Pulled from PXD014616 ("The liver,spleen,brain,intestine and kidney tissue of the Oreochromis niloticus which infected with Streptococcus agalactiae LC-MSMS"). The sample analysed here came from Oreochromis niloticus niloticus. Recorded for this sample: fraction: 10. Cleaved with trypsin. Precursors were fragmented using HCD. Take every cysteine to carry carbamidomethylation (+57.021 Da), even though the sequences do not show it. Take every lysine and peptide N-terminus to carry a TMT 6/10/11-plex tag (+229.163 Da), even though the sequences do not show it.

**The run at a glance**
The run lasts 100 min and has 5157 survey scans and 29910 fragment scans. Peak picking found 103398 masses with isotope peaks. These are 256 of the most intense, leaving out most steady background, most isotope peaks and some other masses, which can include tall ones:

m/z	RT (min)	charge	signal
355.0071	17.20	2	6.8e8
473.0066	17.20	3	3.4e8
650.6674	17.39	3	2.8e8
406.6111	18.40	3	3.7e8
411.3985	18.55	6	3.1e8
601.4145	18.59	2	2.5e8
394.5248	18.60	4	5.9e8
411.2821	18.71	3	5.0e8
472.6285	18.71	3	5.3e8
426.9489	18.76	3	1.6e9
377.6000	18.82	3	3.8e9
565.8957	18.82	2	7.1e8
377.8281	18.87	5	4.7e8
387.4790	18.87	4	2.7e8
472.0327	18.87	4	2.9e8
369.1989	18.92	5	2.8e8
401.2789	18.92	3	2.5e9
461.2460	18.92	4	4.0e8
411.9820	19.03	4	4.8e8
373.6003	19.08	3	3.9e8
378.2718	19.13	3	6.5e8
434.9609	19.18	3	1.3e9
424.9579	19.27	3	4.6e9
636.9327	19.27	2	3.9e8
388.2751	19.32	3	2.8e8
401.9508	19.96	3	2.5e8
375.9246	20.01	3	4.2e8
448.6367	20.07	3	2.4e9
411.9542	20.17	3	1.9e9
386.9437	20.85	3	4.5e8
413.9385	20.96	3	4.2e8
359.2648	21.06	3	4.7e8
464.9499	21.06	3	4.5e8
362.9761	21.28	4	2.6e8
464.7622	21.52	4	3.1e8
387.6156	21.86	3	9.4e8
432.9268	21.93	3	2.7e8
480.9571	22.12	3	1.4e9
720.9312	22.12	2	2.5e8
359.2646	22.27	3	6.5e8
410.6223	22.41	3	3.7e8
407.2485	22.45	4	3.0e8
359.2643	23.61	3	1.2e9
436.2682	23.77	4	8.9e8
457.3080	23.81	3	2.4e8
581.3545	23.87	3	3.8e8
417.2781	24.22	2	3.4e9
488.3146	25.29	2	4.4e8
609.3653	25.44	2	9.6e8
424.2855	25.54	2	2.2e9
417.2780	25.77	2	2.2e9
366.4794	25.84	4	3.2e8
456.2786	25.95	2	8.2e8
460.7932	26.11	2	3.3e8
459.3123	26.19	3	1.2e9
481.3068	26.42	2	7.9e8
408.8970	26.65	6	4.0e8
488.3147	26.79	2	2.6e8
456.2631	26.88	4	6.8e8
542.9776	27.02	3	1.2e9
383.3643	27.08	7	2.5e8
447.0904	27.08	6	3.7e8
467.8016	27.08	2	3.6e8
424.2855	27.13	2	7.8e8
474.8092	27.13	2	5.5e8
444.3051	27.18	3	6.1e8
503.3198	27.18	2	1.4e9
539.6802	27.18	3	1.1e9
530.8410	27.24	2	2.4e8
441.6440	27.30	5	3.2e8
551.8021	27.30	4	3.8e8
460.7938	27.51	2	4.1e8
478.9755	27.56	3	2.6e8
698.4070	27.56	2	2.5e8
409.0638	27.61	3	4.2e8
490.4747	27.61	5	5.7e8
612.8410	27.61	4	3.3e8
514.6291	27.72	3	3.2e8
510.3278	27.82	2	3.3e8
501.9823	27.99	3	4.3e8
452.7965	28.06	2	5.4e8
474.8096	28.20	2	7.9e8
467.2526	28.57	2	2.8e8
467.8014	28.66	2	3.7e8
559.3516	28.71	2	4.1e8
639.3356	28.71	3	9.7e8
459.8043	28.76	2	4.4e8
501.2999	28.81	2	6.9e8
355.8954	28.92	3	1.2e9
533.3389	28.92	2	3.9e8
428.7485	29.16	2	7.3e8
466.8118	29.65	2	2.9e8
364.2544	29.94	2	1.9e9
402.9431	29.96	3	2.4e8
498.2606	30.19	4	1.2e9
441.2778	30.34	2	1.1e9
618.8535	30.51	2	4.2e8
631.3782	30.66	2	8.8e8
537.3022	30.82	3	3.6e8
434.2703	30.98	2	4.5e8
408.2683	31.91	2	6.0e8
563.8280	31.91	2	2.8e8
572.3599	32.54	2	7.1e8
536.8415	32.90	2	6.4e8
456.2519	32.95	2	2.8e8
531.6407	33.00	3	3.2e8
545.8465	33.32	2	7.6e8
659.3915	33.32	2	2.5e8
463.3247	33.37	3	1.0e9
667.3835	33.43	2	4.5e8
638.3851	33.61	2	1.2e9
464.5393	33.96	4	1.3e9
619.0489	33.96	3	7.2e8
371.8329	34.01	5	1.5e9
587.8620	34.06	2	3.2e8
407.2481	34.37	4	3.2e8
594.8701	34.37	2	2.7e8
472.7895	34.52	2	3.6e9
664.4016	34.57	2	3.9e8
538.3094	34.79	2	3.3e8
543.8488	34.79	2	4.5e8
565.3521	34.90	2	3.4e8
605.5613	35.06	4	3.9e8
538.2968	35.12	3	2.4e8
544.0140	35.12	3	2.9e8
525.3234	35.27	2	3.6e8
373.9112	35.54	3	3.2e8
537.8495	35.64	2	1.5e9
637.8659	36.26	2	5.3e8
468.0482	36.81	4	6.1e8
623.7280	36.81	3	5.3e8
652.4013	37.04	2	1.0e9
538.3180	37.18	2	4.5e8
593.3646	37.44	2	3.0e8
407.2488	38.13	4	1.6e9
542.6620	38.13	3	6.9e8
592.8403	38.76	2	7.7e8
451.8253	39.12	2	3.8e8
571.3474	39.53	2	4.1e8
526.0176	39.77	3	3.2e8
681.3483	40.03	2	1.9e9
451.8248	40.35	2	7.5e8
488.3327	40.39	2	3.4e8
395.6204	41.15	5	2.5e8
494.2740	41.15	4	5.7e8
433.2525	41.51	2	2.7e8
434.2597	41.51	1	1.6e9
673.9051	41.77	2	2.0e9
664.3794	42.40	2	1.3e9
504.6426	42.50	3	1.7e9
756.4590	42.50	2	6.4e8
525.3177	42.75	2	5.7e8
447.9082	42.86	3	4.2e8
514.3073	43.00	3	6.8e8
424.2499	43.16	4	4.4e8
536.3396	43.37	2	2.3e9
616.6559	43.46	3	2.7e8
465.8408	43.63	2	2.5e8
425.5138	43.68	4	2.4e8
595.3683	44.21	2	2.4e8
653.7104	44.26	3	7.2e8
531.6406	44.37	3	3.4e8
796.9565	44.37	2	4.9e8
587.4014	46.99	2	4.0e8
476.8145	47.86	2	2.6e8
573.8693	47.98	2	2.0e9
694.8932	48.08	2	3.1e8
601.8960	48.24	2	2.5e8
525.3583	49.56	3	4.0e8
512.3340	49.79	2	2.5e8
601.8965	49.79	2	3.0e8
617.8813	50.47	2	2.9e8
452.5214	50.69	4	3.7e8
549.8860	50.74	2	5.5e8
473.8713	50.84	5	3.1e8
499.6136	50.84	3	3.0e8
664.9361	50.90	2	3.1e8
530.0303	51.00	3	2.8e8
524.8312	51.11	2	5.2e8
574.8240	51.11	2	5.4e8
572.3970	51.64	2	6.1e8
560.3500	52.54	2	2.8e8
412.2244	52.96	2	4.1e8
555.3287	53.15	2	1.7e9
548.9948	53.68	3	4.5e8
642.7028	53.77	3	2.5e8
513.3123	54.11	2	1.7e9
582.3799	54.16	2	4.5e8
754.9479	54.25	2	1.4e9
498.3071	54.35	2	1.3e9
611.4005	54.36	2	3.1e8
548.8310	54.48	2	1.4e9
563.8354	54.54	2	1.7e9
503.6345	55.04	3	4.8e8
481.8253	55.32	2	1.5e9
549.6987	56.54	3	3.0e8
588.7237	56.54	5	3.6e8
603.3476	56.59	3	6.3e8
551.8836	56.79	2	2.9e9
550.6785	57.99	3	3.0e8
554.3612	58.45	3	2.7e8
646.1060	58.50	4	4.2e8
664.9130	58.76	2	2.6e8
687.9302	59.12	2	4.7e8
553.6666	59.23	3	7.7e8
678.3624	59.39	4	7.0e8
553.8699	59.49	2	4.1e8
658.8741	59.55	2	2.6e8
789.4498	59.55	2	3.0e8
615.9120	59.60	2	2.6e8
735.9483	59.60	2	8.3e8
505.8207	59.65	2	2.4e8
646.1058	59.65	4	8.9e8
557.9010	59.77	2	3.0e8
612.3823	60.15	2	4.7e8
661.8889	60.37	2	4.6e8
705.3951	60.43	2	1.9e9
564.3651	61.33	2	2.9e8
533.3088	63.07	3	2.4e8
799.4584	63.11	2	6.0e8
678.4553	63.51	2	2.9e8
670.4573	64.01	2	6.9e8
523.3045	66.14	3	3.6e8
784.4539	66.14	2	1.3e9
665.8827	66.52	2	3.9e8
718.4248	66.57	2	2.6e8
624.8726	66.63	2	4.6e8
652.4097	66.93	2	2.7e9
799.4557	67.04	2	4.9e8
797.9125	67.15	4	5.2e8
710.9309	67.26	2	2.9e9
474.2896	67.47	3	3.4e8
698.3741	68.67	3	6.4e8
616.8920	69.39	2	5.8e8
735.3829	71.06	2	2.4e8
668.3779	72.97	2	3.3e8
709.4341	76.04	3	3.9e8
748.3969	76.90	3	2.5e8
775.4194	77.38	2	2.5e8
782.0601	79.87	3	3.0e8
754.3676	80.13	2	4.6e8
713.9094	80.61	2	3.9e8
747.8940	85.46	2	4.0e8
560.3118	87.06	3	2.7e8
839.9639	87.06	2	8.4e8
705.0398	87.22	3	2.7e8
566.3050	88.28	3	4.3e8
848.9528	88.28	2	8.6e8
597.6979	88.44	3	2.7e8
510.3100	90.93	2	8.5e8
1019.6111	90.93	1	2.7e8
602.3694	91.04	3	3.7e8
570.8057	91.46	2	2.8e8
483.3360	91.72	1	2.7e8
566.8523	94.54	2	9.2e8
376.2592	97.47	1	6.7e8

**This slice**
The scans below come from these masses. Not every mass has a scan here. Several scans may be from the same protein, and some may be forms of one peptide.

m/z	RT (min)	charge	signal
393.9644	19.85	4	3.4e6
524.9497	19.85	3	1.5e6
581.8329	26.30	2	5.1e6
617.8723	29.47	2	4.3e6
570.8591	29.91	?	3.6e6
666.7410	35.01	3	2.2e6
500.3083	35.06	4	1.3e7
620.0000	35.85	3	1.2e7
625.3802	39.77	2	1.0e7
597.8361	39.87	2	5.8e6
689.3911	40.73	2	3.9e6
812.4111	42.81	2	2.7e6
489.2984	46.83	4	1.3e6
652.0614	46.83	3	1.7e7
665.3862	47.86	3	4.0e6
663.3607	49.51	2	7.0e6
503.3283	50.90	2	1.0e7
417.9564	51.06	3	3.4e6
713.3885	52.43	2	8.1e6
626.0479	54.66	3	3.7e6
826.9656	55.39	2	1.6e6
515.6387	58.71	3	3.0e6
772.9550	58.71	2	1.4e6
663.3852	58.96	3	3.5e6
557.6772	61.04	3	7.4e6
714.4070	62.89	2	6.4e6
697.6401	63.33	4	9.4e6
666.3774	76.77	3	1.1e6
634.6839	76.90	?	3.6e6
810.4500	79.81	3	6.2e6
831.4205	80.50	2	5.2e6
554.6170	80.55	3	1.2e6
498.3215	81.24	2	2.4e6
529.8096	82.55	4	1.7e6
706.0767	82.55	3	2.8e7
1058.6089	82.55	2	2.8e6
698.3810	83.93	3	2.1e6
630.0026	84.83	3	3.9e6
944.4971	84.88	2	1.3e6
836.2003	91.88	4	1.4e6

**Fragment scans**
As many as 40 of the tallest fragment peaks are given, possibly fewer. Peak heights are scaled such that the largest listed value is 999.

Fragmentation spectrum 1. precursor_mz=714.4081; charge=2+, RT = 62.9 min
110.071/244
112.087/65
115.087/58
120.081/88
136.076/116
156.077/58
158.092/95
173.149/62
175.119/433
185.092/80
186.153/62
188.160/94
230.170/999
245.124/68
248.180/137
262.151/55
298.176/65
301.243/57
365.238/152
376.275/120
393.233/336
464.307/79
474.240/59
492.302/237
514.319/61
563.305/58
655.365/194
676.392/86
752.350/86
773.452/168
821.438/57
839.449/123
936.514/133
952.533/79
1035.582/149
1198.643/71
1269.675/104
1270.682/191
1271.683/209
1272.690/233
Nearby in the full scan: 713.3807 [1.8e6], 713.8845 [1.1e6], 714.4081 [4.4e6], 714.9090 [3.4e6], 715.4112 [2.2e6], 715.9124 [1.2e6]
Peak annotations: 112.087 imm. R-NH3, 136.076 imm. Y, 158.092 y1-NH3+, 175.119 y1+, 185.092 int PS, 230.170 whole tag, 245.124 y2-NH3+, 262.151 y2+, 298.176 int PSI, 365.238 a1+, 393.233 b1+, 464.307 a2+, 492.302 b2+, 655.365 b3+, 676.392 y6+, 773.452 y7+, 821.438 b5-H2O+, 839.449 b5+, 936.514 y8+, 952.533 b6+, 1035.582 y9+
Best candidate: YVYPSILTSR
Confidence in the match: 0.99

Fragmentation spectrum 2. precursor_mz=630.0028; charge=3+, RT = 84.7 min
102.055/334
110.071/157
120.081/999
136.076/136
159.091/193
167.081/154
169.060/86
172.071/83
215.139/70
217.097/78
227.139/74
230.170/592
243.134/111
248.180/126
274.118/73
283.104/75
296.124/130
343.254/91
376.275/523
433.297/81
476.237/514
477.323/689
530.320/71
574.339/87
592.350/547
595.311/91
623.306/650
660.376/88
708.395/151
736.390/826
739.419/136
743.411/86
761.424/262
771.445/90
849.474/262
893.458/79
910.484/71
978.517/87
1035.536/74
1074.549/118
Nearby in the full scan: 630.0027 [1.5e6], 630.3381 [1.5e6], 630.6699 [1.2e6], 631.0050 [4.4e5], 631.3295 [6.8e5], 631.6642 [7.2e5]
Peak annotations: 102.055 imm. E, 120.081 imm. F, 172.071 int GN, 215.139 int LE-CO, 230.170 whole tag, 243.134 int LE, 376.275 y1+, 476.237 b2+, 477.323 y2+, 574.339 y3-H2O+, 592.350 y3+, 595.311 a3+, 623.306 b3+, 708.395 a4+, 736.390 b4+, 739.419 y4+, 849.474 b5+, 893.458 y6-NH3+, 910.484 y6+, 978.517 b6+, 1035.536 b7+
Best candidate: MDFLLEGNFDTK
Confidence in the match: 0.99

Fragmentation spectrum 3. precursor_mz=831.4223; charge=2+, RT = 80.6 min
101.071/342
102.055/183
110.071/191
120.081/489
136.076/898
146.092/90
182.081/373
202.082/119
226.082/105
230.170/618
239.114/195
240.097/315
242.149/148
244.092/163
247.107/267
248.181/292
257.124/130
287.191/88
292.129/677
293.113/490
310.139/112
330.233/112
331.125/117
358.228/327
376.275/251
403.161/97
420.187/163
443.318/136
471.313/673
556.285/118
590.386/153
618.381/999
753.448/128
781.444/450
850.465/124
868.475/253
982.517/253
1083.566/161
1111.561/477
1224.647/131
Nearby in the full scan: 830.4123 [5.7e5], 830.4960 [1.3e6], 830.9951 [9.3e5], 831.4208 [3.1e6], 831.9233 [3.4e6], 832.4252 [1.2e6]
Peak annotations: 101.071 imm. Q, 102.055 imm. E, 120.081 imm. F, 136.076 imm. Y, 182.081 y1+, 202.082 int SN, 226.082 int NE-H2O, 230.170 whole tag, 242.149 int LQ, 244.092 int NE, 257.124 int QQ, 287.191 b1+, 292.129 y2-H2O+, 293.113 y2-NH3+, 310.139 y2+, 330.233 a2+, 331.125 int SNE, 358.228 b2+, 420.187 y3-H2O+, 443.318 a3+, 471.313 b3+, 590.386 a4+, 618.381 b4+, 753.448 a5+, 781.444 b5+, 850.465 b6-H2O+, 868.475 b6+, 982.517 b7+, 1083.566 a8+, 1111.561 b8+, 1224.647 b9+
Best candidate: GALFYSNELQQY
Confidence in the match: 0.99

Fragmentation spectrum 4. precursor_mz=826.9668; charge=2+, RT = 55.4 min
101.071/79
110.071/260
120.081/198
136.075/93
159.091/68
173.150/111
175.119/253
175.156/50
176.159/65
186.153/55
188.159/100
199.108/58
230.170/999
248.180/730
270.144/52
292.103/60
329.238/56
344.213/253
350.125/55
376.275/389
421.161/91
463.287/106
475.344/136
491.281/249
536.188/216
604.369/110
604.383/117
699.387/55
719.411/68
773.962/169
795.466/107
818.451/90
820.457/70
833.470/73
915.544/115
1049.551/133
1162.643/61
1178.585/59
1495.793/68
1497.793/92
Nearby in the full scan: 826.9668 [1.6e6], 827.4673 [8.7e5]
Peak annotations: none
Best candidate: no reliable match

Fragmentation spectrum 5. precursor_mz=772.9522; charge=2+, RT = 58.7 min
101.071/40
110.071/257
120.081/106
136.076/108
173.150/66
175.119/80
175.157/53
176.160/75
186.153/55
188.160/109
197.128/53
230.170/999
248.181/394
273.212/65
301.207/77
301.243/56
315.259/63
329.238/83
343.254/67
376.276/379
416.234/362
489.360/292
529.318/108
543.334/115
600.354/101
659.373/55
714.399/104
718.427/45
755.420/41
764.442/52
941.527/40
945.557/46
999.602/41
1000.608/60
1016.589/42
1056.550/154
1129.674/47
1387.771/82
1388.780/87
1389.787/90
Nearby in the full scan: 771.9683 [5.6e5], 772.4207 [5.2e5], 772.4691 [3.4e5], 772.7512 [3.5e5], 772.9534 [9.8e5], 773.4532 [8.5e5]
Peak annotations: 230.170 whole tag, 273.212 a1+, 301.207 b1+, 376.276 y1+, 416.234 b2+, 489.360 y2+, 529.318 b3+, 600.354 b4+, 714.399 b5+, 718.427 y4+, 764.442 precursor-NH3++, 941.527 b7+, 945.557 y6+, 1016.589 y7+, 1056.550 b8+, 1129.674 y8+
Best candidate: ADIANLNDIK
Confidence in the match: 0.99

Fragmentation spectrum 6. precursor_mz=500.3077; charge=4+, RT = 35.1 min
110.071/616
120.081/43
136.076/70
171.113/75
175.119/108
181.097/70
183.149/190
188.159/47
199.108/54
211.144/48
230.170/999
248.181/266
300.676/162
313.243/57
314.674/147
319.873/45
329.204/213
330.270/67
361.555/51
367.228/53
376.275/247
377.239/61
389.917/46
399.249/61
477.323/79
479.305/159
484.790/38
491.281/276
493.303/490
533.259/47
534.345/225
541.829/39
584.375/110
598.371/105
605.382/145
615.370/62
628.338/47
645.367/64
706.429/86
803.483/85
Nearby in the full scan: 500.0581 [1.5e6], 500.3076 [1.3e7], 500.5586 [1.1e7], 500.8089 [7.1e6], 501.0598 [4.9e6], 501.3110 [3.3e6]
Peak annotations: 110.071 imm. H, 120.081 imm. F, 171.113 int PT-CO, 181.097 int PT-H2O, 183.149 int PL-CO, 199.108 int PT, 211.144 int PL, 230.170 whole tag, 314.674 b3++, 329.204 b4+++, 361.555 b5+++, 376.275 y1+, 377.239 b1+, 399.249 b6+++, 477.323 y2+, 484.790 b4-NH3++, 491.281 b2+, 493.303 b4++, 534.345 y3+, 541.829 b5++, 598.371 b6++, 605.382 y4+, 628.338 b3+, 706.429 y5+, 803.483 y6+
Best candidate: FNHKPLPTAGTK
Confidence in the match: 0.99

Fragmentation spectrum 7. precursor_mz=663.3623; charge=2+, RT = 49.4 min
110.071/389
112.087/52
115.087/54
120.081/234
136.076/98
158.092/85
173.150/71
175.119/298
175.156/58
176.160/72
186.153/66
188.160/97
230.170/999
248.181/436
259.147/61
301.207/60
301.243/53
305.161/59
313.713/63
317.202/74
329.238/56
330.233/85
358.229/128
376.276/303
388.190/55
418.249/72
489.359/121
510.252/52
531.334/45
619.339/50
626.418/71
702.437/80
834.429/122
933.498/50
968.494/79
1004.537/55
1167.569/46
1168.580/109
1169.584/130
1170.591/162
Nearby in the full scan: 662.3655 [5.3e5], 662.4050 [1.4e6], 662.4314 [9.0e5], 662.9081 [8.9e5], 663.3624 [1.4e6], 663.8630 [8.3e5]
Peak annotations: 112.087 imm. R-NH3, 120.081 imm. F, 158.092 y1-NH3+, 175.119 y1+, 230.170 whole tag, 305.161 y2-NH3+, 330.233 a1+, 358.229 b1+, 619.339 b3+, 834.429 b5+, 933.498 b6+, 968.494 y8+, 1004.537 b7+
Best candidate: QFNTNVAFR
Confidence in the match: 0.99

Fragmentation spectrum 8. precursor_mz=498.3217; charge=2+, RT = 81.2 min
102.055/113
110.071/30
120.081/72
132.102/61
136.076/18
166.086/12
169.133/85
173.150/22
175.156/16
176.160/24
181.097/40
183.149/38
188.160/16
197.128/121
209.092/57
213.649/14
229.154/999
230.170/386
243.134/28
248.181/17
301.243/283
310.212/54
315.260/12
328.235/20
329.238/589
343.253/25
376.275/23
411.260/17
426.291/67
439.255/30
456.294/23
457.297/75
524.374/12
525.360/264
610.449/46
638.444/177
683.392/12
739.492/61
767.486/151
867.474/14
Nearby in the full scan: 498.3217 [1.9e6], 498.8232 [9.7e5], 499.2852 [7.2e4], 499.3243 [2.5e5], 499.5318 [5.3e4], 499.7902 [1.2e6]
Peak annotations: 102.055 imm. E, 132.102 y1+, 169.133 int PV-CO, 197.128 int PV, 229.154 y2+, 230.170 whole tag, 243.134 int LE, 301.243 a1+, 310.212 int PVL, 329.238 b1+, 426.291 b2+, 439.255 int PVLE, 525.360 b3+, 610.449 a4+, 638.444 b4+, 739.492 a5+, 767.486 b5+
Best candidate: VPVLEPL
Confidence in the match: 0.99

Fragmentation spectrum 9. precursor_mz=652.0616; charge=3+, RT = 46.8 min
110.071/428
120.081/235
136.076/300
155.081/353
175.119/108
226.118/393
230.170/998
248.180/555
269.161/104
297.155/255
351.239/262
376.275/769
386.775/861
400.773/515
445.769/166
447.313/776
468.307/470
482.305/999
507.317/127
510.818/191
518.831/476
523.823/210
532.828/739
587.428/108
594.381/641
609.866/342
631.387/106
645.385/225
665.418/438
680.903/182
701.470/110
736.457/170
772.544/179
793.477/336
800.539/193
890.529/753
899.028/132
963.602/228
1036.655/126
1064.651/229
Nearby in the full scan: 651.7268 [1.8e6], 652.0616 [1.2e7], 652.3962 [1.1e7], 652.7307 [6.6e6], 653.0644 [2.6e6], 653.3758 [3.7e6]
Peak annotations: 120.081 imm. F, 136.076 imm. Y, 155.081 int PG, 226.118 int PGA, 230.170 whole tag, 297.155 int PGAA, 351.239 b3++, 376.275 y1+, 400.773 b4++, 445.769 y7++, 447.313 y2+, 482.305 b5++, 523.823 b6-H2O++, 532.828 b6++, 587.428 b1+, 594.381 y3+, 609.866 b8++, 645.385 b9++, 665.418 y4+, 680.903 b10++, 701.470 b3+, 736.457 y5+, 772.544 a4+, 793.477 y6+, 800.539 b4+, 890.529 y7+, 963.602 b5+, 1036.655 a6+, 1064.651 b6+
Best candidate: KGGVYTPGAAFAK
Confidence in the match: 0.99

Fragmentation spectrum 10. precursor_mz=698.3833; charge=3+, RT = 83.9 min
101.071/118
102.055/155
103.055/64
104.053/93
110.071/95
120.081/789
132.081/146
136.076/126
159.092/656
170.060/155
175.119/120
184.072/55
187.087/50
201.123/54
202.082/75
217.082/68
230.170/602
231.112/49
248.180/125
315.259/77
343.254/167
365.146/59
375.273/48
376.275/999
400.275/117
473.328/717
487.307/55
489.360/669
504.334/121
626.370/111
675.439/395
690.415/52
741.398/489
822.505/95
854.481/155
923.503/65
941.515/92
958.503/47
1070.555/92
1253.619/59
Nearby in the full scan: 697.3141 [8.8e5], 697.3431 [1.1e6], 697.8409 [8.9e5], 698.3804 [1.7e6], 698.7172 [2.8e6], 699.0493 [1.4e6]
Peak annotations: 102.055 imm. E, 120.081 imm. F, 159.092 imm. W, 184.072 int NS-H2O, 201.123 int LS, 202.082 int NS, 217.082 int SE, 230.170 whole tag, 315.259 a1+, 343.254 b1+, 376.275 y1+, 400.275 b2+, 489.360 y2+, 626.370 b4+, 675.439 y3+, 741.398 b5+, 822.505 y4+, 854.481 b6+, 923.503 b7-H2O+, 941.515 b7+, 1070.555 b8+, 1253.619 b10-H2O+
Best candidate: IGPEDLSENSFWIK
Confidence in the match: 0.99

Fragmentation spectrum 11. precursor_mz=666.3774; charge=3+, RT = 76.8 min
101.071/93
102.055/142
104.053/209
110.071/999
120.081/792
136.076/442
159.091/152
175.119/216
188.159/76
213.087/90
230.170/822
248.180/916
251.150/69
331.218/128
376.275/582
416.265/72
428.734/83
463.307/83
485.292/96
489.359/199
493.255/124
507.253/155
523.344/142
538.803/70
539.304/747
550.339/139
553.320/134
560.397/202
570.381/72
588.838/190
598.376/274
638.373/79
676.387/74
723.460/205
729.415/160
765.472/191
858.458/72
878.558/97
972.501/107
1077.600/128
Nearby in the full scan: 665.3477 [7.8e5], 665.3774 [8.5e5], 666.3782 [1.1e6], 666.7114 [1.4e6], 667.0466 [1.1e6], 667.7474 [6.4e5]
Peak annotations: 101.071 imm. Q, 102.055 imm. E, 104.053 imm. M, 110.071 imm. H, 120.081 imm. F, 175.119 y1+, 230.170 whole tag, 331.218 b1+, 416.265 y3+, 485.292 b3+, 553.320 y4+, 570.381 a4+, 598.376 b4+, 729.415 b5+, 765.472 y6+, 858.458 b6+, 878.558 y7+, 972.501 b7+
Best candidate: TPGLMENFLVIHQLR
Confidence in the match: 0.99

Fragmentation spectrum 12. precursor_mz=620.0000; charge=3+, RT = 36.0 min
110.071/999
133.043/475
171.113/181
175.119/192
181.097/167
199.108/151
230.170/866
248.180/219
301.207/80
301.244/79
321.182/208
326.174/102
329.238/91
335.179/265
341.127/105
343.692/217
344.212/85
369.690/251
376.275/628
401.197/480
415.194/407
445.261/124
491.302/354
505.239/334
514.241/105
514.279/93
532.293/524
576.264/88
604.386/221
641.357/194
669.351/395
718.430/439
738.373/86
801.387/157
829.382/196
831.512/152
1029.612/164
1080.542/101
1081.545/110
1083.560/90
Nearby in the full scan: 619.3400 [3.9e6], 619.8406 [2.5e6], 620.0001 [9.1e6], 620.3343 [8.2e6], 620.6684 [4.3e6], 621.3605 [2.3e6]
Peak annotations: 110.071 imm. H, 133.043 imm. C(cam), 171.113 int PT-CO, 181.097 int PT-H2O, 199.108 int PT, 230.170 whole tag, 326.174 b4-H2O++, 335.179 b4++, 344.212 b1+, 376.275 y1+, 415.194 b5++, 445.261 b2+, 491.302 y2+, 505.239 b7-H2O++, 514.241 b7++, 514.279 b3-H2O+, 532.293 b3+, 604.386 y3+, 641.357 a4+, 669.351 b4+, 718.430 y4+, 801.387 a5+, 829.382 b5+, 831.512 y5+, 1029.612 y7+
Best candidate: NTSHCPTINLDK
Confidence in the match: 0.99

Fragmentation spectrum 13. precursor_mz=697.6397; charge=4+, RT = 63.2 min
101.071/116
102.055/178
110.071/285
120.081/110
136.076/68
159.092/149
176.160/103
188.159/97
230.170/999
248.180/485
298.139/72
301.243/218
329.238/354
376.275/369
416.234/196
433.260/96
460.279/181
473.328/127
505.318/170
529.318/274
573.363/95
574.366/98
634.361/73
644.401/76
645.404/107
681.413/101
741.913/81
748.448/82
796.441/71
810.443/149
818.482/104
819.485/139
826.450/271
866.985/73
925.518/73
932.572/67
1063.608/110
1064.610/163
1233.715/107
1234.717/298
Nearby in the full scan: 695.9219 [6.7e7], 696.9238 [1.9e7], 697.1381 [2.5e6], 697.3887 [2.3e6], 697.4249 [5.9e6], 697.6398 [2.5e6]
Peak annotations: none
Best candidate: unassigned

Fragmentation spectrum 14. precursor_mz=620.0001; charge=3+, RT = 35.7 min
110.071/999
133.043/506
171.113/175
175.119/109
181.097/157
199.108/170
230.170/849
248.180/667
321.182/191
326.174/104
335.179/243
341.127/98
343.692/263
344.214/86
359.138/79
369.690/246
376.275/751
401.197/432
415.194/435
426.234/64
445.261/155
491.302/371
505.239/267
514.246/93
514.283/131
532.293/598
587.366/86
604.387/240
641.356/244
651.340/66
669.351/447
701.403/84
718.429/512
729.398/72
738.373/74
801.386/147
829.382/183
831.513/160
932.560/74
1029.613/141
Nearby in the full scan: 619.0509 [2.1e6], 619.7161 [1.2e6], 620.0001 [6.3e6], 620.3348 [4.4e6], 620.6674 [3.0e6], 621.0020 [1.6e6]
The same precursor as scan 12 and at about the same time. The peaks in common include that scan's b5++, b7++, y1+, y2+, y3+, y4+, y5+ and y7+.
Peak annotations: 110.071 imm. H, 133.043 imm. C(cam), 171.113 int PT-CO, 181.097 int PT-H2O, 199.108 int PT, 230.170 whole tag, 326.174 b4-H2O++, 335.179 b4++, 341.127 int CPT-H2O, 344.214 b1+, 359.138 int CPT, 376.275 y1+, 415.194 b5++, 426.234 int PTIN, 445.261 b2+, 491.302 y2+, 505.239 b7-H2O++, 514.246 b7++, 514.283 b3-H2O+, 532.293 b3+, 587.366 y3-NH3+, 604.387 y3+, 641.356 a4+, 651.340 b4-H2O+, 669.351 b4+, 701.403 y4-NH3+, 718.429 y4+, 801.386 a5+, 829.382 b5+, 831.513 y5+, 932.560 y6+, 1029.613 y7+
Best candidate: NTSHCPTINLDK
Confidence in the match: 0.99

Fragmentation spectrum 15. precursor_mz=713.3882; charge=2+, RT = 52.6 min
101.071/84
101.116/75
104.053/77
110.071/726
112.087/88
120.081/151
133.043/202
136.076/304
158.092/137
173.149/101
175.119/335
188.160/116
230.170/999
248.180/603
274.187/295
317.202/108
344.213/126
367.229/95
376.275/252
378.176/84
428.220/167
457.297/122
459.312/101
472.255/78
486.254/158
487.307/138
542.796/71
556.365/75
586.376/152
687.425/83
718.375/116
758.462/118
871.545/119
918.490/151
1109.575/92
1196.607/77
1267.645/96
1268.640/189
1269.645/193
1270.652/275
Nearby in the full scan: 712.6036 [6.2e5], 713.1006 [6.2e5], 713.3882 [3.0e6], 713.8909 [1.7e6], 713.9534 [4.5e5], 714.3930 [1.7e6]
Peak annotations: 112.087 imm. R-NH3, 133.043 imm. C(cam), 136.076 imm. Y, 158.092 y1-NH3+, 175.119 y1+, 230.170 whole tag, 317.202 b1+, 378.176 y3-NH3+, 459.312 a3+, 487.307 b3+, 586.376 b4+, 687.425 b5+, 758.462 b6+, 918.490 b7+, 1109.575 y10+
Best candidate: SGLVTACLYGR
Confidence in the match: 0.99

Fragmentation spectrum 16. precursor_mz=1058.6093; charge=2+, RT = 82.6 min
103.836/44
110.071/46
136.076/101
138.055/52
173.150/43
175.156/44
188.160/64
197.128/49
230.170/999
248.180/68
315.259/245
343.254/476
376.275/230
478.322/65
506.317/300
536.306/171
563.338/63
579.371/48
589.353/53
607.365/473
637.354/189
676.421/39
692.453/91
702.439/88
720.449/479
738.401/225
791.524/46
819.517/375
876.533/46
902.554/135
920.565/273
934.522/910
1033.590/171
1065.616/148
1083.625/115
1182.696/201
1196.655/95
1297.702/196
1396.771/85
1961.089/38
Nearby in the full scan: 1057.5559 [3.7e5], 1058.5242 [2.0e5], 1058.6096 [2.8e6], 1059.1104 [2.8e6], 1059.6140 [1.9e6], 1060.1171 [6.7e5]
Peak annotations: 136.076 imm. Y, 197.128 int VP, 230.170 whole tag, 315.259 a1+, 343.254 b1+, 376.275 y1+, 478.322 a2+, 506.317 b2+, 536.306 y2+, 579.371 a3+, 589.353 b3-H2O+, 607.365 b3+, 637.354 y3+, 692.453 a4+, 702.439 b4-H2O+, 720.449 b4+, 738.401 y4+, 791.524 a5+, 819.517 b5+, 902.554 b6-H2O+, 920.565 b6+, 934.522 y6+, 1033.590 y7+, 1065.616 b7-H2O+, 1083.625 b7+, 1182.696 b8+, 1196.655 y8+, 1297.702 y9+, 1396.771 y10+
Best candidate: LYTLVTYVPVTTCK
Confidence in the match: 0.99

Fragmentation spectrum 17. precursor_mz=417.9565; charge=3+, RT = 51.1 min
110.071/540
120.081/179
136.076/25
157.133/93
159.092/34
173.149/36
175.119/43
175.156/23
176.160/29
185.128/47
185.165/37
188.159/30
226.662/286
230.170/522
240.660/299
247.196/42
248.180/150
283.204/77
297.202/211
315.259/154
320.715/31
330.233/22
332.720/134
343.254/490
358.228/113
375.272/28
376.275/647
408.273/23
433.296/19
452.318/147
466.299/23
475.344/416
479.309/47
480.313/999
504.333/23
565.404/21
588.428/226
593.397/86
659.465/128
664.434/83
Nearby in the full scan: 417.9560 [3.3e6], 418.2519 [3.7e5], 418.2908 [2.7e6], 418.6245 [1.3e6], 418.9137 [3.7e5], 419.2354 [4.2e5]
Peak annotations: 110.071 imm. H, 157.133 int LA-CO, 185.128 int LA, 230.170 whole tag, 240.660 b2++, 297.202 b3++, 315.259 a1+, 330.233 y4++, 332.720 b4++, 343.254 b1+, 376.275 y1+, 452.318 a2+, 475.344 y2+, 480.313 b2+, 565.404 a3+, 588.428 y3+, 593.397 b3+, 659.465 y4+, 664.434 b4+
Best candidate: LHLALVK
Confidence in the match: 0.99

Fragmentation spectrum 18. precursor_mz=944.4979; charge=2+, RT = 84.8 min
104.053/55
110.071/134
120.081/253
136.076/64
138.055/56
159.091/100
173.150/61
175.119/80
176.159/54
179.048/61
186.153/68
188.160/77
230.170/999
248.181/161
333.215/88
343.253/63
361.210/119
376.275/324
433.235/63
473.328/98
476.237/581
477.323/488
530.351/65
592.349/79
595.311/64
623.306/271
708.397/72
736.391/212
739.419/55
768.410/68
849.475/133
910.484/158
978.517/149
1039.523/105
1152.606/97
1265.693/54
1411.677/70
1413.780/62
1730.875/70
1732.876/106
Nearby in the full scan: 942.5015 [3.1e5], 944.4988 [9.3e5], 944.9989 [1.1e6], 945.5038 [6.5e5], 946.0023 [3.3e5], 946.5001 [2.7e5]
The same neutral mass as scan 2, at another charge and at about the same time. Shared peaks include that scan's b4+, b5+, b6+, y1+, y2+, y3+, y4+ and y6+.
Peak annotations: 104.053 imm. M, 120.081 imm. F, 230.170 whole tag, 333.215 a1+, 361.210 b1+, 376.275 y1+, 476.237 b2+, 477.323 y2+, 592.349 y3+, 595.311 a3+, 623.306 b3+, 708.397 a4+, 736.391 b4+, 739.419 y4+, 849.475 b5+, 910.484 y6+, 978.517 b6+, 1039.523 y7+, 1152.606 y8+, 1265.693 y9+, 1411.677 b10+
Best candidate: MDFLLEGNFDTK
Confidence in the match: 0.99

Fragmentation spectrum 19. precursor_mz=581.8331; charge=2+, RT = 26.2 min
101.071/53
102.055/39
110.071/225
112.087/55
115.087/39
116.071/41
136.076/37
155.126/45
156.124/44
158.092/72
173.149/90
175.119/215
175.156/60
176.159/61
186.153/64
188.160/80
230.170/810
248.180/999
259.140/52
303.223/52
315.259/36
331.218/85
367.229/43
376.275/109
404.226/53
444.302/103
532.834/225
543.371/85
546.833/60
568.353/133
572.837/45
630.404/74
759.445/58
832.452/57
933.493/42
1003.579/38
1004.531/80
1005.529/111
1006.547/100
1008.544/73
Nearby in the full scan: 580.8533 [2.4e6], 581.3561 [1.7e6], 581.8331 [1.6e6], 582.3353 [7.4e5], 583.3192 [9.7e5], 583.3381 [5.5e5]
Peak annotations: 101.071 imm. Q, 102.055 imm. E, 112.087 imm. R-NH3, 158.092 y1-NH3+, 175.119 y1+, 230.170 whole tag, 259.140 y2-NH3+, 303.223 a1+, 331.218 b1+, 404.226 y3+, 444.302 b2+, 543.371 b3+, 630.404 b4+, 759.445 b5+, 832.452 y7+
Best candidate: TLVSEQTR
Confidence in the match: 0.99

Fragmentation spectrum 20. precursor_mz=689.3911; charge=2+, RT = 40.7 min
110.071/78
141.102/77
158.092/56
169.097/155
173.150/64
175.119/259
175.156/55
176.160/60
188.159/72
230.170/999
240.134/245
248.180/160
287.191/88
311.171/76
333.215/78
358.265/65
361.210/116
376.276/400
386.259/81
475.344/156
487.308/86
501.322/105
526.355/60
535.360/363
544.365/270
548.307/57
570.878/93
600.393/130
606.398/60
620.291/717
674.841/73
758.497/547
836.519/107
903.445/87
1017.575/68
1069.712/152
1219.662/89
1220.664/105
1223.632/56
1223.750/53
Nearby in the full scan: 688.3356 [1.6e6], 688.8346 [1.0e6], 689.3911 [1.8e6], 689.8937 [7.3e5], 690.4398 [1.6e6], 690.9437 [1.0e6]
Peak annotations: 230.170 whole tag, 333.215 a1+, 358.265 y1-H2O+, 361.210 b1+, 376.276 y1+, 475.344 y2+, 620.291 b4+, 758.497 y5+, 903.445 b7+, 1017.575 y8+
Best candidate: MGSDPSVVK
Confidence in the match: 0.95

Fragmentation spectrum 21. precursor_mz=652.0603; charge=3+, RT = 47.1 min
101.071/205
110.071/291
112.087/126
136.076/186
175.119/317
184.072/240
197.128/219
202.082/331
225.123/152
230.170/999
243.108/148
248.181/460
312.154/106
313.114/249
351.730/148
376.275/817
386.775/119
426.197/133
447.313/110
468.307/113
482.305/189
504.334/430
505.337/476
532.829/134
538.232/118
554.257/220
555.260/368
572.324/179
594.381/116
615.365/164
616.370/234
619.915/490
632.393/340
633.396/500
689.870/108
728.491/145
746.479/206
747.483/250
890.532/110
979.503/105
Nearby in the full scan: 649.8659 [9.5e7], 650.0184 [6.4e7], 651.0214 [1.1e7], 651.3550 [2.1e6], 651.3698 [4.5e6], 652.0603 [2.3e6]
The same precursor as scan 9 and at about the same time. Recurring here: scan 9's b5++, b6++, y1+, y2+, y3+ and y7+.
Peak annotations: 136.076 imm. Y, 230.170 whole tag, 376.275 y1+, 447.313 y2+, 482.305 b5++, 532.829 b6++, 594.381 y3+, 890.532 y7+
Best candidate: KGGVYTPGAAFAK
Confidence in the match: 0.90

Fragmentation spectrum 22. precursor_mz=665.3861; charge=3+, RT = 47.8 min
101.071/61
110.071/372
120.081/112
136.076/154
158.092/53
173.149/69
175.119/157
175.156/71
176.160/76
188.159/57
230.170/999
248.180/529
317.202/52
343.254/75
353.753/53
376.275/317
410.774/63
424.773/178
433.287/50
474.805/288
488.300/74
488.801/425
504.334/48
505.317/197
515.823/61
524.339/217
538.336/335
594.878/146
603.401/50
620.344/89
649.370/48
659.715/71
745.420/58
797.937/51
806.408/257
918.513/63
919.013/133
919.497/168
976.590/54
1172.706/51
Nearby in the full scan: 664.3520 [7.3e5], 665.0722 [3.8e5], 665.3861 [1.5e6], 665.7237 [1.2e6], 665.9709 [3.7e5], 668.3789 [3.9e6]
Peak annotations: 101.071 imm. Q, 120.081 imm. F, 230.170 whole tag, 376.275 y1+, 424.773 b3++, 488.801 b4++, 505.317 y2+, 538.336 b5++, 594.878 b6++, 620.344 y3+, 659.715 precursor-NH3+++, 745.420 b9++, 806.408 y5+, 919.497 y6+, 976.590 b4+
Best candidate: KFNQVLGEDEK
Confidence in the match: 0.99

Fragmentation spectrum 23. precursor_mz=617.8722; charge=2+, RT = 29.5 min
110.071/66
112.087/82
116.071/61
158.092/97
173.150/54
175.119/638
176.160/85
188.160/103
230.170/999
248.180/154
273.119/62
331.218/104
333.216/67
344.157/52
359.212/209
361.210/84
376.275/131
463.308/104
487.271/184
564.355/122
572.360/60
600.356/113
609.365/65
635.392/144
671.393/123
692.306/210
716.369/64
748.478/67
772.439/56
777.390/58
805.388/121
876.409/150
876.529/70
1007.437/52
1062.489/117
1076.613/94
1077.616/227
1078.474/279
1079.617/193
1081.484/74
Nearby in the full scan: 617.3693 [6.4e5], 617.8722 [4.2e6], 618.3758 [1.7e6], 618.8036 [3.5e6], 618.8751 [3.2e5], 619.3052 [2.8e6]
Peak annotations: 230.170 whole tag, 331.218 a1+, 359.212 b1+, 376.275 y1+, 463.308 y2+, 487.271 b2+, 564.355 y3+, 572.360 a3+, 600.356 b3+, 609.365 precursor-NH3++, 635.392 y4+, 671.393 b4+, 748.478 y5+, 772.439 b5+, 876.529 y6+
Best candidate: EQLATSK
Confidence in the match: 0.99

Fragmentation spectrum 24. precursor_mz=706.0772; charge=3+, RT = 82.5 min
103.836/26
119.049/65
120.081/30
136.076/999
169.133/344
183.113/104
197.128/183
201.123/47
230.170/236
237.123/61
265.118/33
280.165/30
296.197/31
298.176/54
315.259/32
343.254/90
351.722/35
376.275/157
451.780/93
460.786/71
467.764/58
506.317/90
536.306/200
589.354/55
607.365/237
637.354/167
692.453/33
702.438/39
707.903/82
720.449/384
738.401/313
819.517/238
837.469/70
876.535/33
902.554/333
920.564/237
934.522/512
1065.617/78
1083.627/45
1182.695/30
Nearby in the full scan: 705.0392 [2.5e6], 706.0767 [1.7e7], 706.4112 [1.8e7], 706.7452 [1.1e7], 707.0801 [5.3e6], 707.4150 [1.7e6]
Same neutral mass as scan 16, at another charge and at about the same time. Shared peaks include that scan's b6+, b7+, b8+, y1+, y2+, y3+, y4+ and y6+.
Peak annotations: 136.076 imm. Y, 169.133 int VP-CO, 183.113 int VT-H2O, 197.128 int VP, 201.123 int VT, 230.170 whole tag, 237.123 int YT-CO, 265.118 int YT, 280.165 int PVT-H2O, 296.197 int VPV, 298.176 int PVT, 315.259 a1+, 343.254 b1+, 376.275 y1+, 467.764 y6++, 506.317 b2+, 536.306 y2+, 589.354 b3-H2O+, 607.365 b3+, 637.354 y3+, 692.453 a4+, 702.438 b4-H2O+, 720.449 b4+, 738.401 y4+, 819.517 b5+, 837.469 y5+, 902.554 b6-H2O+, 920.564 b6+, 934.522 y6+, 1065.617 b7-H2O+, 1083.627 b7+, 1182.695 b8+
Best candidate: LYTLVTYVPVTTCK
Confidence in the match: 0.99

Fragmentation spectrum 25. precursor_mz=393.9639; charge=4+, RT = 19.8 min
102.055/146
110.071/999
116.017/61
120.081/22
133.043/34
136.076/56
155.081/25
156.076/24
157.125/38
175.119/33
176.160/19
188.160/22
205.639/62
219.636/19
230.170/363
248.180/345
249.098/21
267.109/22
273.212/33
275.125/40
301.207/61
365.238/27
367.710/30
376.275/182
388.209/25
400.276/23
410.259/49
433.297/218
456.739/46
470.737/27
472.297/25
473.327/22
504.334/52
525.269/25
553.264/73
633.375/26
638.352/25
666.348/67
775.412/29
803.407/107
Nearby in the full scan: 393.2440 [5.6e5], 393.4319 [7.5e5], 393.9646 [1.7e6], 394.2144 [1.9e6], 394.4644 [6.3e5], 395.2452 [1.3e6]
Peak annotations: 102.055 imm. E, 110.071 imm. H, 133.043 imm. C(cam), 136.076 imm. Y, 230.170 whole tag, 249.098 int HE-H2O, 267.109 int HE, 275.125 int HH, 365.238 a1+, 376.275 y1+, 388.209 int LHH, 433.297 y2+, 470.737 b5++, 504.334 y3+, 525.269 a2+, 553.264 b2+, 633.375 y4+, 638.352 a3+, 666.348 b3+, 775.412 a4+, 803.407 b4+
Best candidate: YCLHHEAGK
Confidence in the match: 0.99

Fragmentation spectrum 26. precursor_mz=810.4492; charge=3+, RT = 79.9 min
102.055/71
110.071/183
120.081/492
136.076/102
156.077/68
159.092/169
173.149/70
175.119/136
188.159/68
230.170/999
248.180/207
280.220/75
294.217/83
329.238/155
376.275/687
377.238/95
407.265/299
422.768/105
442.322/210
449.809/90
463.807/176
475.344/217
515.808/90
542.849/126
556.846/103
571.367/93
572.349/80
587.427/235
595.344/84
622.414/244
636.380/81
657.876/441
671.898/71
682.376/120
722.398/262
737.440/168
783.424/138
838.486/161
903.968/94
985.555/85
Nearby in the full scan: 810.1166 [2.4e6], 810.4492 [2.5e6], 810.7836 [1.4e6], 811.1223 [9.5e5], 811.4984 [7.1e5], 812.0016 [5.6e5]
Peak annotations: 102.055 imm. E, 120.081 imm. F, 159.092 imm. W, 230.170 whole tag, 294.217 b1++, 376.275 y1+, 407.265 b3++, 463.807 b4++, 475.344 y2+, 556.846 b5++, 587.427 b1+, 622.414 y3+, 657.876 b7++, 722.398 b8++, 737.440 y4+, 838.486 y5+, 903.968 b11++, 985.555 y6+
Best candidate: KPELWSDEFTDFVK as its M+1 isotope
Confidence in the match: 0.99

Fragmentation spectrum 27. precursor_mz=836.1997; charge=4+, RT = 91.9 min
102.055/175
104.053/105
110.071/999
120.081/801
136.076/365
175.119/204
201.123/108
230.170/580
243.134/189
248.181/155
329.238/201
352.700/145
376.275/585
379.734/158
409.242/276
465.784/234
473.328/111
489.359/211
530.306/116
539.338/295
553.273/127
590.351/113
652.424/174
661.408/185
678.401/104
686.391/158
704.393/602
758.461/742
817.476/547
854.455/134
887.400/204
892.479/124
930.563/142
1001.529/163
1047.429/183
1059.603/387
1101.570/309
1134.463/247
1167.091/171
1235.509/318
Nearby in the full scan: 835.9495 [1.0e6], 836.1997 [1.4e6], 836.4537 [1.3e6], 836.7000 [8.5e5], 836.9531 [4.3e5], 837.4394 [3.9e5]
Peak annotations: 102.055 imm. E, 104.053 imm. M, 110.071 imm. H, 120.081 imm. F, 136.076 imm. Y, 230.170 whole tag, 329.238 b1+, 376.275 y1+, 379.734 y5++, 489.359 y2+, 661.408 y4+, 678.401 b4+, 758.461 y5+, 892.479 b11++, 1001.529 b13++, 1101.570 b15++, 1167.091 b16++
Best candidate: VYSVFEEVEKDFAAEMIHPGDLK as its M+1 isotope
Confidence in the match: 0.90

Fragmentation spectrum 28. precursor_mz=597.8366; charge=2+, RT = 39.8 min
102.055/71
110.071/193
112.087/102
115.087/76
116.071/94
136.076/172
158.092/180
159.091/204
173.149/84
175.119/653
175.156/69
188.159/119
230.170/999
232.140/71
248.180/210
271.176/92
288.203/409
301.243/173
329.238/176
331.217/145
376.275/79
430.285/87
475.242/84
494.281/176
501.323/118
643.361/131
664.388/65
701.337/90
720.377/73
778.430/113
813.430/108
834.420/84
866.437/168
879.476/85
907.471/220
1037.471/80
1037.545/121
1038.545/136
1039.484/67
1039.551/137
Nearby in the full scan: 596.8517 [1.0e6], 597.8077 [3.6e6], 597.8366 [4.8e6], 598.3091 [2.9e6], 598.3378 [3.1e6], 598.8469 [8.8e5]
Peak annotations: 102.055 imm. E, 112.087 imm. R-NH3, 136.076 imm. Y, 158.092 y1-NH3+, 175.119 y1+, 230.170 whole tag, 271.176 y2-NH3+, 288.203 y2+, 301.243 a1+, 329.238 b1+, 430.285 b2+, 501.323 b3+, 664.388 b4+, 778.430 b6+, 866.437 y8+, 879.476 a7+, 907.471 b7+
Best candidate: VTAYGGELR
Confidence in the match: 0.99

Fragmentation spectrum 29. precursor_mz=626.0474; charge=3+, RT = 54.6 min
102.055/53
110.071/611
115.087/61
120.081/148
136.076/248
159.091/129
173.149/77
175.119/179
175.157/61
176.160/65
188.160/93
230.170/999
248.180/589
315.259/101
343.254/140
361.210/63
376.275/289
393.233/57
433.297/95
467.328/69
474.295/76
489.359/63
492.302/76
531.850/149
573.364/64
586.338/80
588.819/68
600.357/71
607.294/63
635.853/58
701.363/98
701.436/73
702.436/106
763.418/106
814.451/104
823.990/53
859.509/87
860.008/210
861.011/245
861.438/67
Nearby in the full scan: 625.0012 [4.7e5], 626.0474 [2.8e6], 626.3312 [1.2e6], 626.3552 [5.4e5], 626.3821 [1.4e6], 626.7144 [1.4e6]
Peak annotations: 102.055 imm. E, 230.170 whole tag, 315.259 a1+, 343.254 b1+, 376.275 y1+, 467.328 y4++, 531.850 y5++, 586.338 b3+, 814.451 b5+
Best candidate: LNEIDESLKK
Confidence in the match: 0.75

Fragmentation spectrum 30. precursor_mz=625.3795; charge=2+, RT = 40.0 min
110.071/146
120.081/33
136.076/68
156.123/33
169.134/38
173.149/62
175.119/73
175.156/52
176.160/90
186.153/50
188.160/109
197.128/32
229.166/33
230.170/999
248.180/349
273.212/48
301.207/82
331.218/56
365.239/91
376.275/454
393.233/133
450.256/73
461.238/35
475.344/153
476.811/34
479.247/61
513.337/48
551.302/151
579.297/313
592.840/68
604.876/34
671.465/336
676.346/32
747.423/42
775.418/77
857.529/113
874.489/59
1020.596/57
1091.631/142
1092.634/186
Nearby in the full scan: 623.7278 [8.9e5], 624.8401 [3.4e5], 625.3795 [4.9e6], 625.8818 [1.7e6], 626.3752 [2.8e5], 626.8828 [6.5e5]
Peak annotations: 136.076 imm. Y, 169.134 int PV-CO, 197.128 int PV, 230.170 whole tag, 365.239 a1+, 376.275 y1+, 393.233 b1+, 450.256 b2+, 475.344 y2+, 551.302 a3+, 579.297 b3+, 671.465 y4+, 676.346 b4+, 747.423 a5+, 775.418 b5+, 857.529 y6+, 874.489 b6+
Best candidate: YGEPVVK
Confidence in the match: 0.99

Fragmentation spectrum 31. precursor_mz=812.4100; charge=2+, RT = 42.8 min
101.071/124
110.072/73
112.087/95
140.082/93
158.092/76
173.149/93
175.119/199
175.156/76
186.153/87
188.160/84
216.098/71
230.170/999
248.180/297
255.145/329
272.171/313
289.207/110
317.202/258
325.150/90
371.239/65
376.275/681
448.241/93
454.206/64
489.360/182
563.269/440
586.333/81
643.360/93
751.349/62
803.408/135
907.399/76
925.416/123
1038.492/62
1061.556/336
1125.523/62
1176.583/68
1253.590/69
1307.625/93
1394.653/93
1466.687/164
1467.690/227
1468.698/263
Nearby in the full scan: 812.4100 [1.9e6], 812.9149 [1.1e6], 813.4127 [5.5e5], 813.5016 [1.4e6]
Peak annotations: 101.071 imm. Q, 112.087 imm. R-NH3, 158.092 y1-NH3+, 175.119 y1+, 216.098 int SQ, 230.170 whole tag, 255.145 y2-NH3+, 272.171 y2+, 289.207 a1+, 317.202 b1+, 371.239 y3+, 448.241 b2+, 563.269 b3+, 586.333 y5+, 751.349 b5+, 803.408 precursor-H2O++, 907.399 b7-H2O+, 925.416 b7+, 1038.492 b8+, 1061.556 y10+, 1125.523 b9+, 1176.583 y11+, 1253.590 b10+, 1307.625 y12+
Best candidate: SMDSTSSLSQVPR
Confidence in the match: 0.99

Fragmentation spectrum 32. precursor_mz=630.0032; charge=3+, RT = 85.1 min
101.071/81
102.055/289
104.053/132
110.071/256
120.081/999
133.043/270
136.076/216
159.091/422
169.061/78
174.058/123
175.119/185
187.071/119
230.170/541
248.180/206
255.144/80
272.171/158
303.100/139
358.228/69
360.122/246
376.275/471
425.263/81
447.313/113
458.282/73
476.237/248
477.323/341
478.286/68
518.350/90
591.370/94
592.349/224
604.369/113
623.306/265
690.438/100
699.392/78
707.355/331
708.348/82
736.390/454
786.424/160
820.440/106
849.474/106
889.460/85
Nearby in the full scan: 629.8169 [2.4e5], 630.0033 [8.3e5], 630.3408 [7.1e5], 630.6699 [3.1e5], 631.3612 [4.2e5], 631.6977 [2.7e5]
The same precursor as scan 2 and at about the same time. Shared peaks include scan 2's b2+, b3+, b4+, b5+, y1+, y2+ and y3+.
Peak annotations: 102.055 imm. E, 104.053 imm. M, 120.081 imm. F, 230.170 whole tag, 376.275 y1+, 476.237 b2+, 477.323 y2+, 592.349 y3+, 623.306 b3+, 736.390 b4+, 849.474 b5+
Best candidate: MDFLLEGNFDTK
Confidence in the match: 0.99

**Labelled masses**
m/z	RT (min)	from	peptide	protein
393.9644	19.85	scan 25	YCLHHEAGK	PDS5A
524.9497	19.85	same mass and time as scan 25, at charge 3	YCLHHEAGK	PDS5A
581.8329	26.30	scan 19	TLVSEQTR	RPL27A
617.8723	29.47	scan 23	EQLATSK	DIAPH1
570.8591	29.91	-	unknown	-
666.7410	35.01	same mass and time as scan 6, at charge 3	FNHKPLPTAGTK	SCCPDH
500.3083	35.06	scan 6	FNHKPLPTAGTK	SCCPDH
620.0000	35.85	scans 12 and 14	NTSHCPTINLDK	RPL27A
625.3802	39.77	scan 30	YGEPVVK	SCCPDH
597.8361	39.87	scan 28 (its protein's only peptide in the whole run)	VTAYGGELR	HSPG2 (rests on one peptide)
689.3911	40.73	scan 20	MGSDPSVVK	SCCPDH
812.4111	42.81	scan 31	SMDSTSSLSQVPR	VASP
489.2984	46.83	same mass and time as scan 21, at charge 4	KGGVYTPGAAFAK	SCCPDH
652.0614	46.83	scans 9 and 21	KGGVYTPGAAFAK	SCCPDH
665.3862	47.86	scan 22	KFNQVLGEDEK	PDS5A
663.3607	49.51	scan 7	QFNTNVAFR	BTD
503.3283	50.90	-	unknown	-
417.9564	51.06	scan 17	LHLALVK	PDS5A
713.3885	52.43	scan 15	SGLVTACLYGR	BTD
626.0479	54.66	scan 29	LNEIDESLKK (uncertain)	lamc1, if the peptide is right
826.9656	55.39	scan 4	unknown	-
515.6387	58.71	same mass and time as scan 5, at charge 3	ADIANLNDIK	lamc1
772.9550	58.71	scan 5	ADIANLNDIK	lamc1
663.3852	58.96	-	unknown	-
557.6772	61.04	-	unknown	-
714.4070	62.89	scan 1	YVYPSILTSR	BTD
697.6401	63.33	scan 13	unknown	-
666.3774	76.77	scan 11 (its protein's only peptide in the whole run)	TPGLMENFLVIHQLR	Myosin, heavy chain b (A0A669BWI2) (rests on one peptide)
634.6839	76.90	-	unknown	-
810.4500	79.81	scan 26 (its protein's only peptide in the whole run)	KPELWSDEFTDFVK as its M+1 isotope	STK3 (rests on one peptide)
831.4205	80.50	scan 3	GALFYSNELQQY	SCCPDH
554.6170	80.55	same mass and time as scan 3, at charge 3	GALFYSNELQQY	SCCPDH
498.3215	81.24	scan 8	VPVLEPL	BTD
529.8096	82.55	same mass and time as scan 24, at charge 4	LYTLVTYVPVTTCK	RPL31
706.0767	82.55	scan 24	LYTLVTYVPVTTCK	RPL31
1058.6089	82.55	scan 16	LYTLVTYVPVTTCK	RPL31
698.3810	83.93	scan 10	IGPEDLSENSFWIK	DIAPH1
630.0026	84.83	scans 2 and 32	MDFLLEGNFDTK	BTD
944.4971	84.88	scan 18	MDFLLEGNFDTK	BTD
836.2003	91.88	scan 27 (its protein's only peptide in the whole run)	VYSVFEEVEKDFAAEMIHPGDLK as its M+1 isotope	YARS1 (rests on one peptide)

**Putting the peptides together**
- Scans 1, 2, 7, 8, 15, 18 and 32: 5 peptides of Biotinidase (BTD, A0A669BZZ3). These scans cover residues 233-241, 378-384, 521-542 and 568-578 of its 585 residues.
- Scans 3, 6, 9, 20, 21 and 30: 5 peptides of Saccharopine dehydrogenase-like oxidoreductase (SCCPDH, I3KKE0). These scans cover residues 108-114, 220-231, 236-247, 252-260 and 398-410 of its 453 residues.
- Scans 10 and 23: 2 peptides of Diaphanous related formin 1 (DIAPH1, A0A669CCH9). These scans cover residues 437-443 and 628-641 of its 1142 residues.
- Scans 12, 14 and 19: 2 peptides of Large ribosomal subunit protein uL15 (RPL27A, I3KEJ3). These scans cover residues 99-110 and 113-120 of its 181 residues.
- Scans 17, 22 and 25: 3 peptides of PDS5 cohesin associated factor A (PDS5A, A0A669F7D6). These scans cover residues 420-428, 551-561 and 929-935 of its 1296 residues.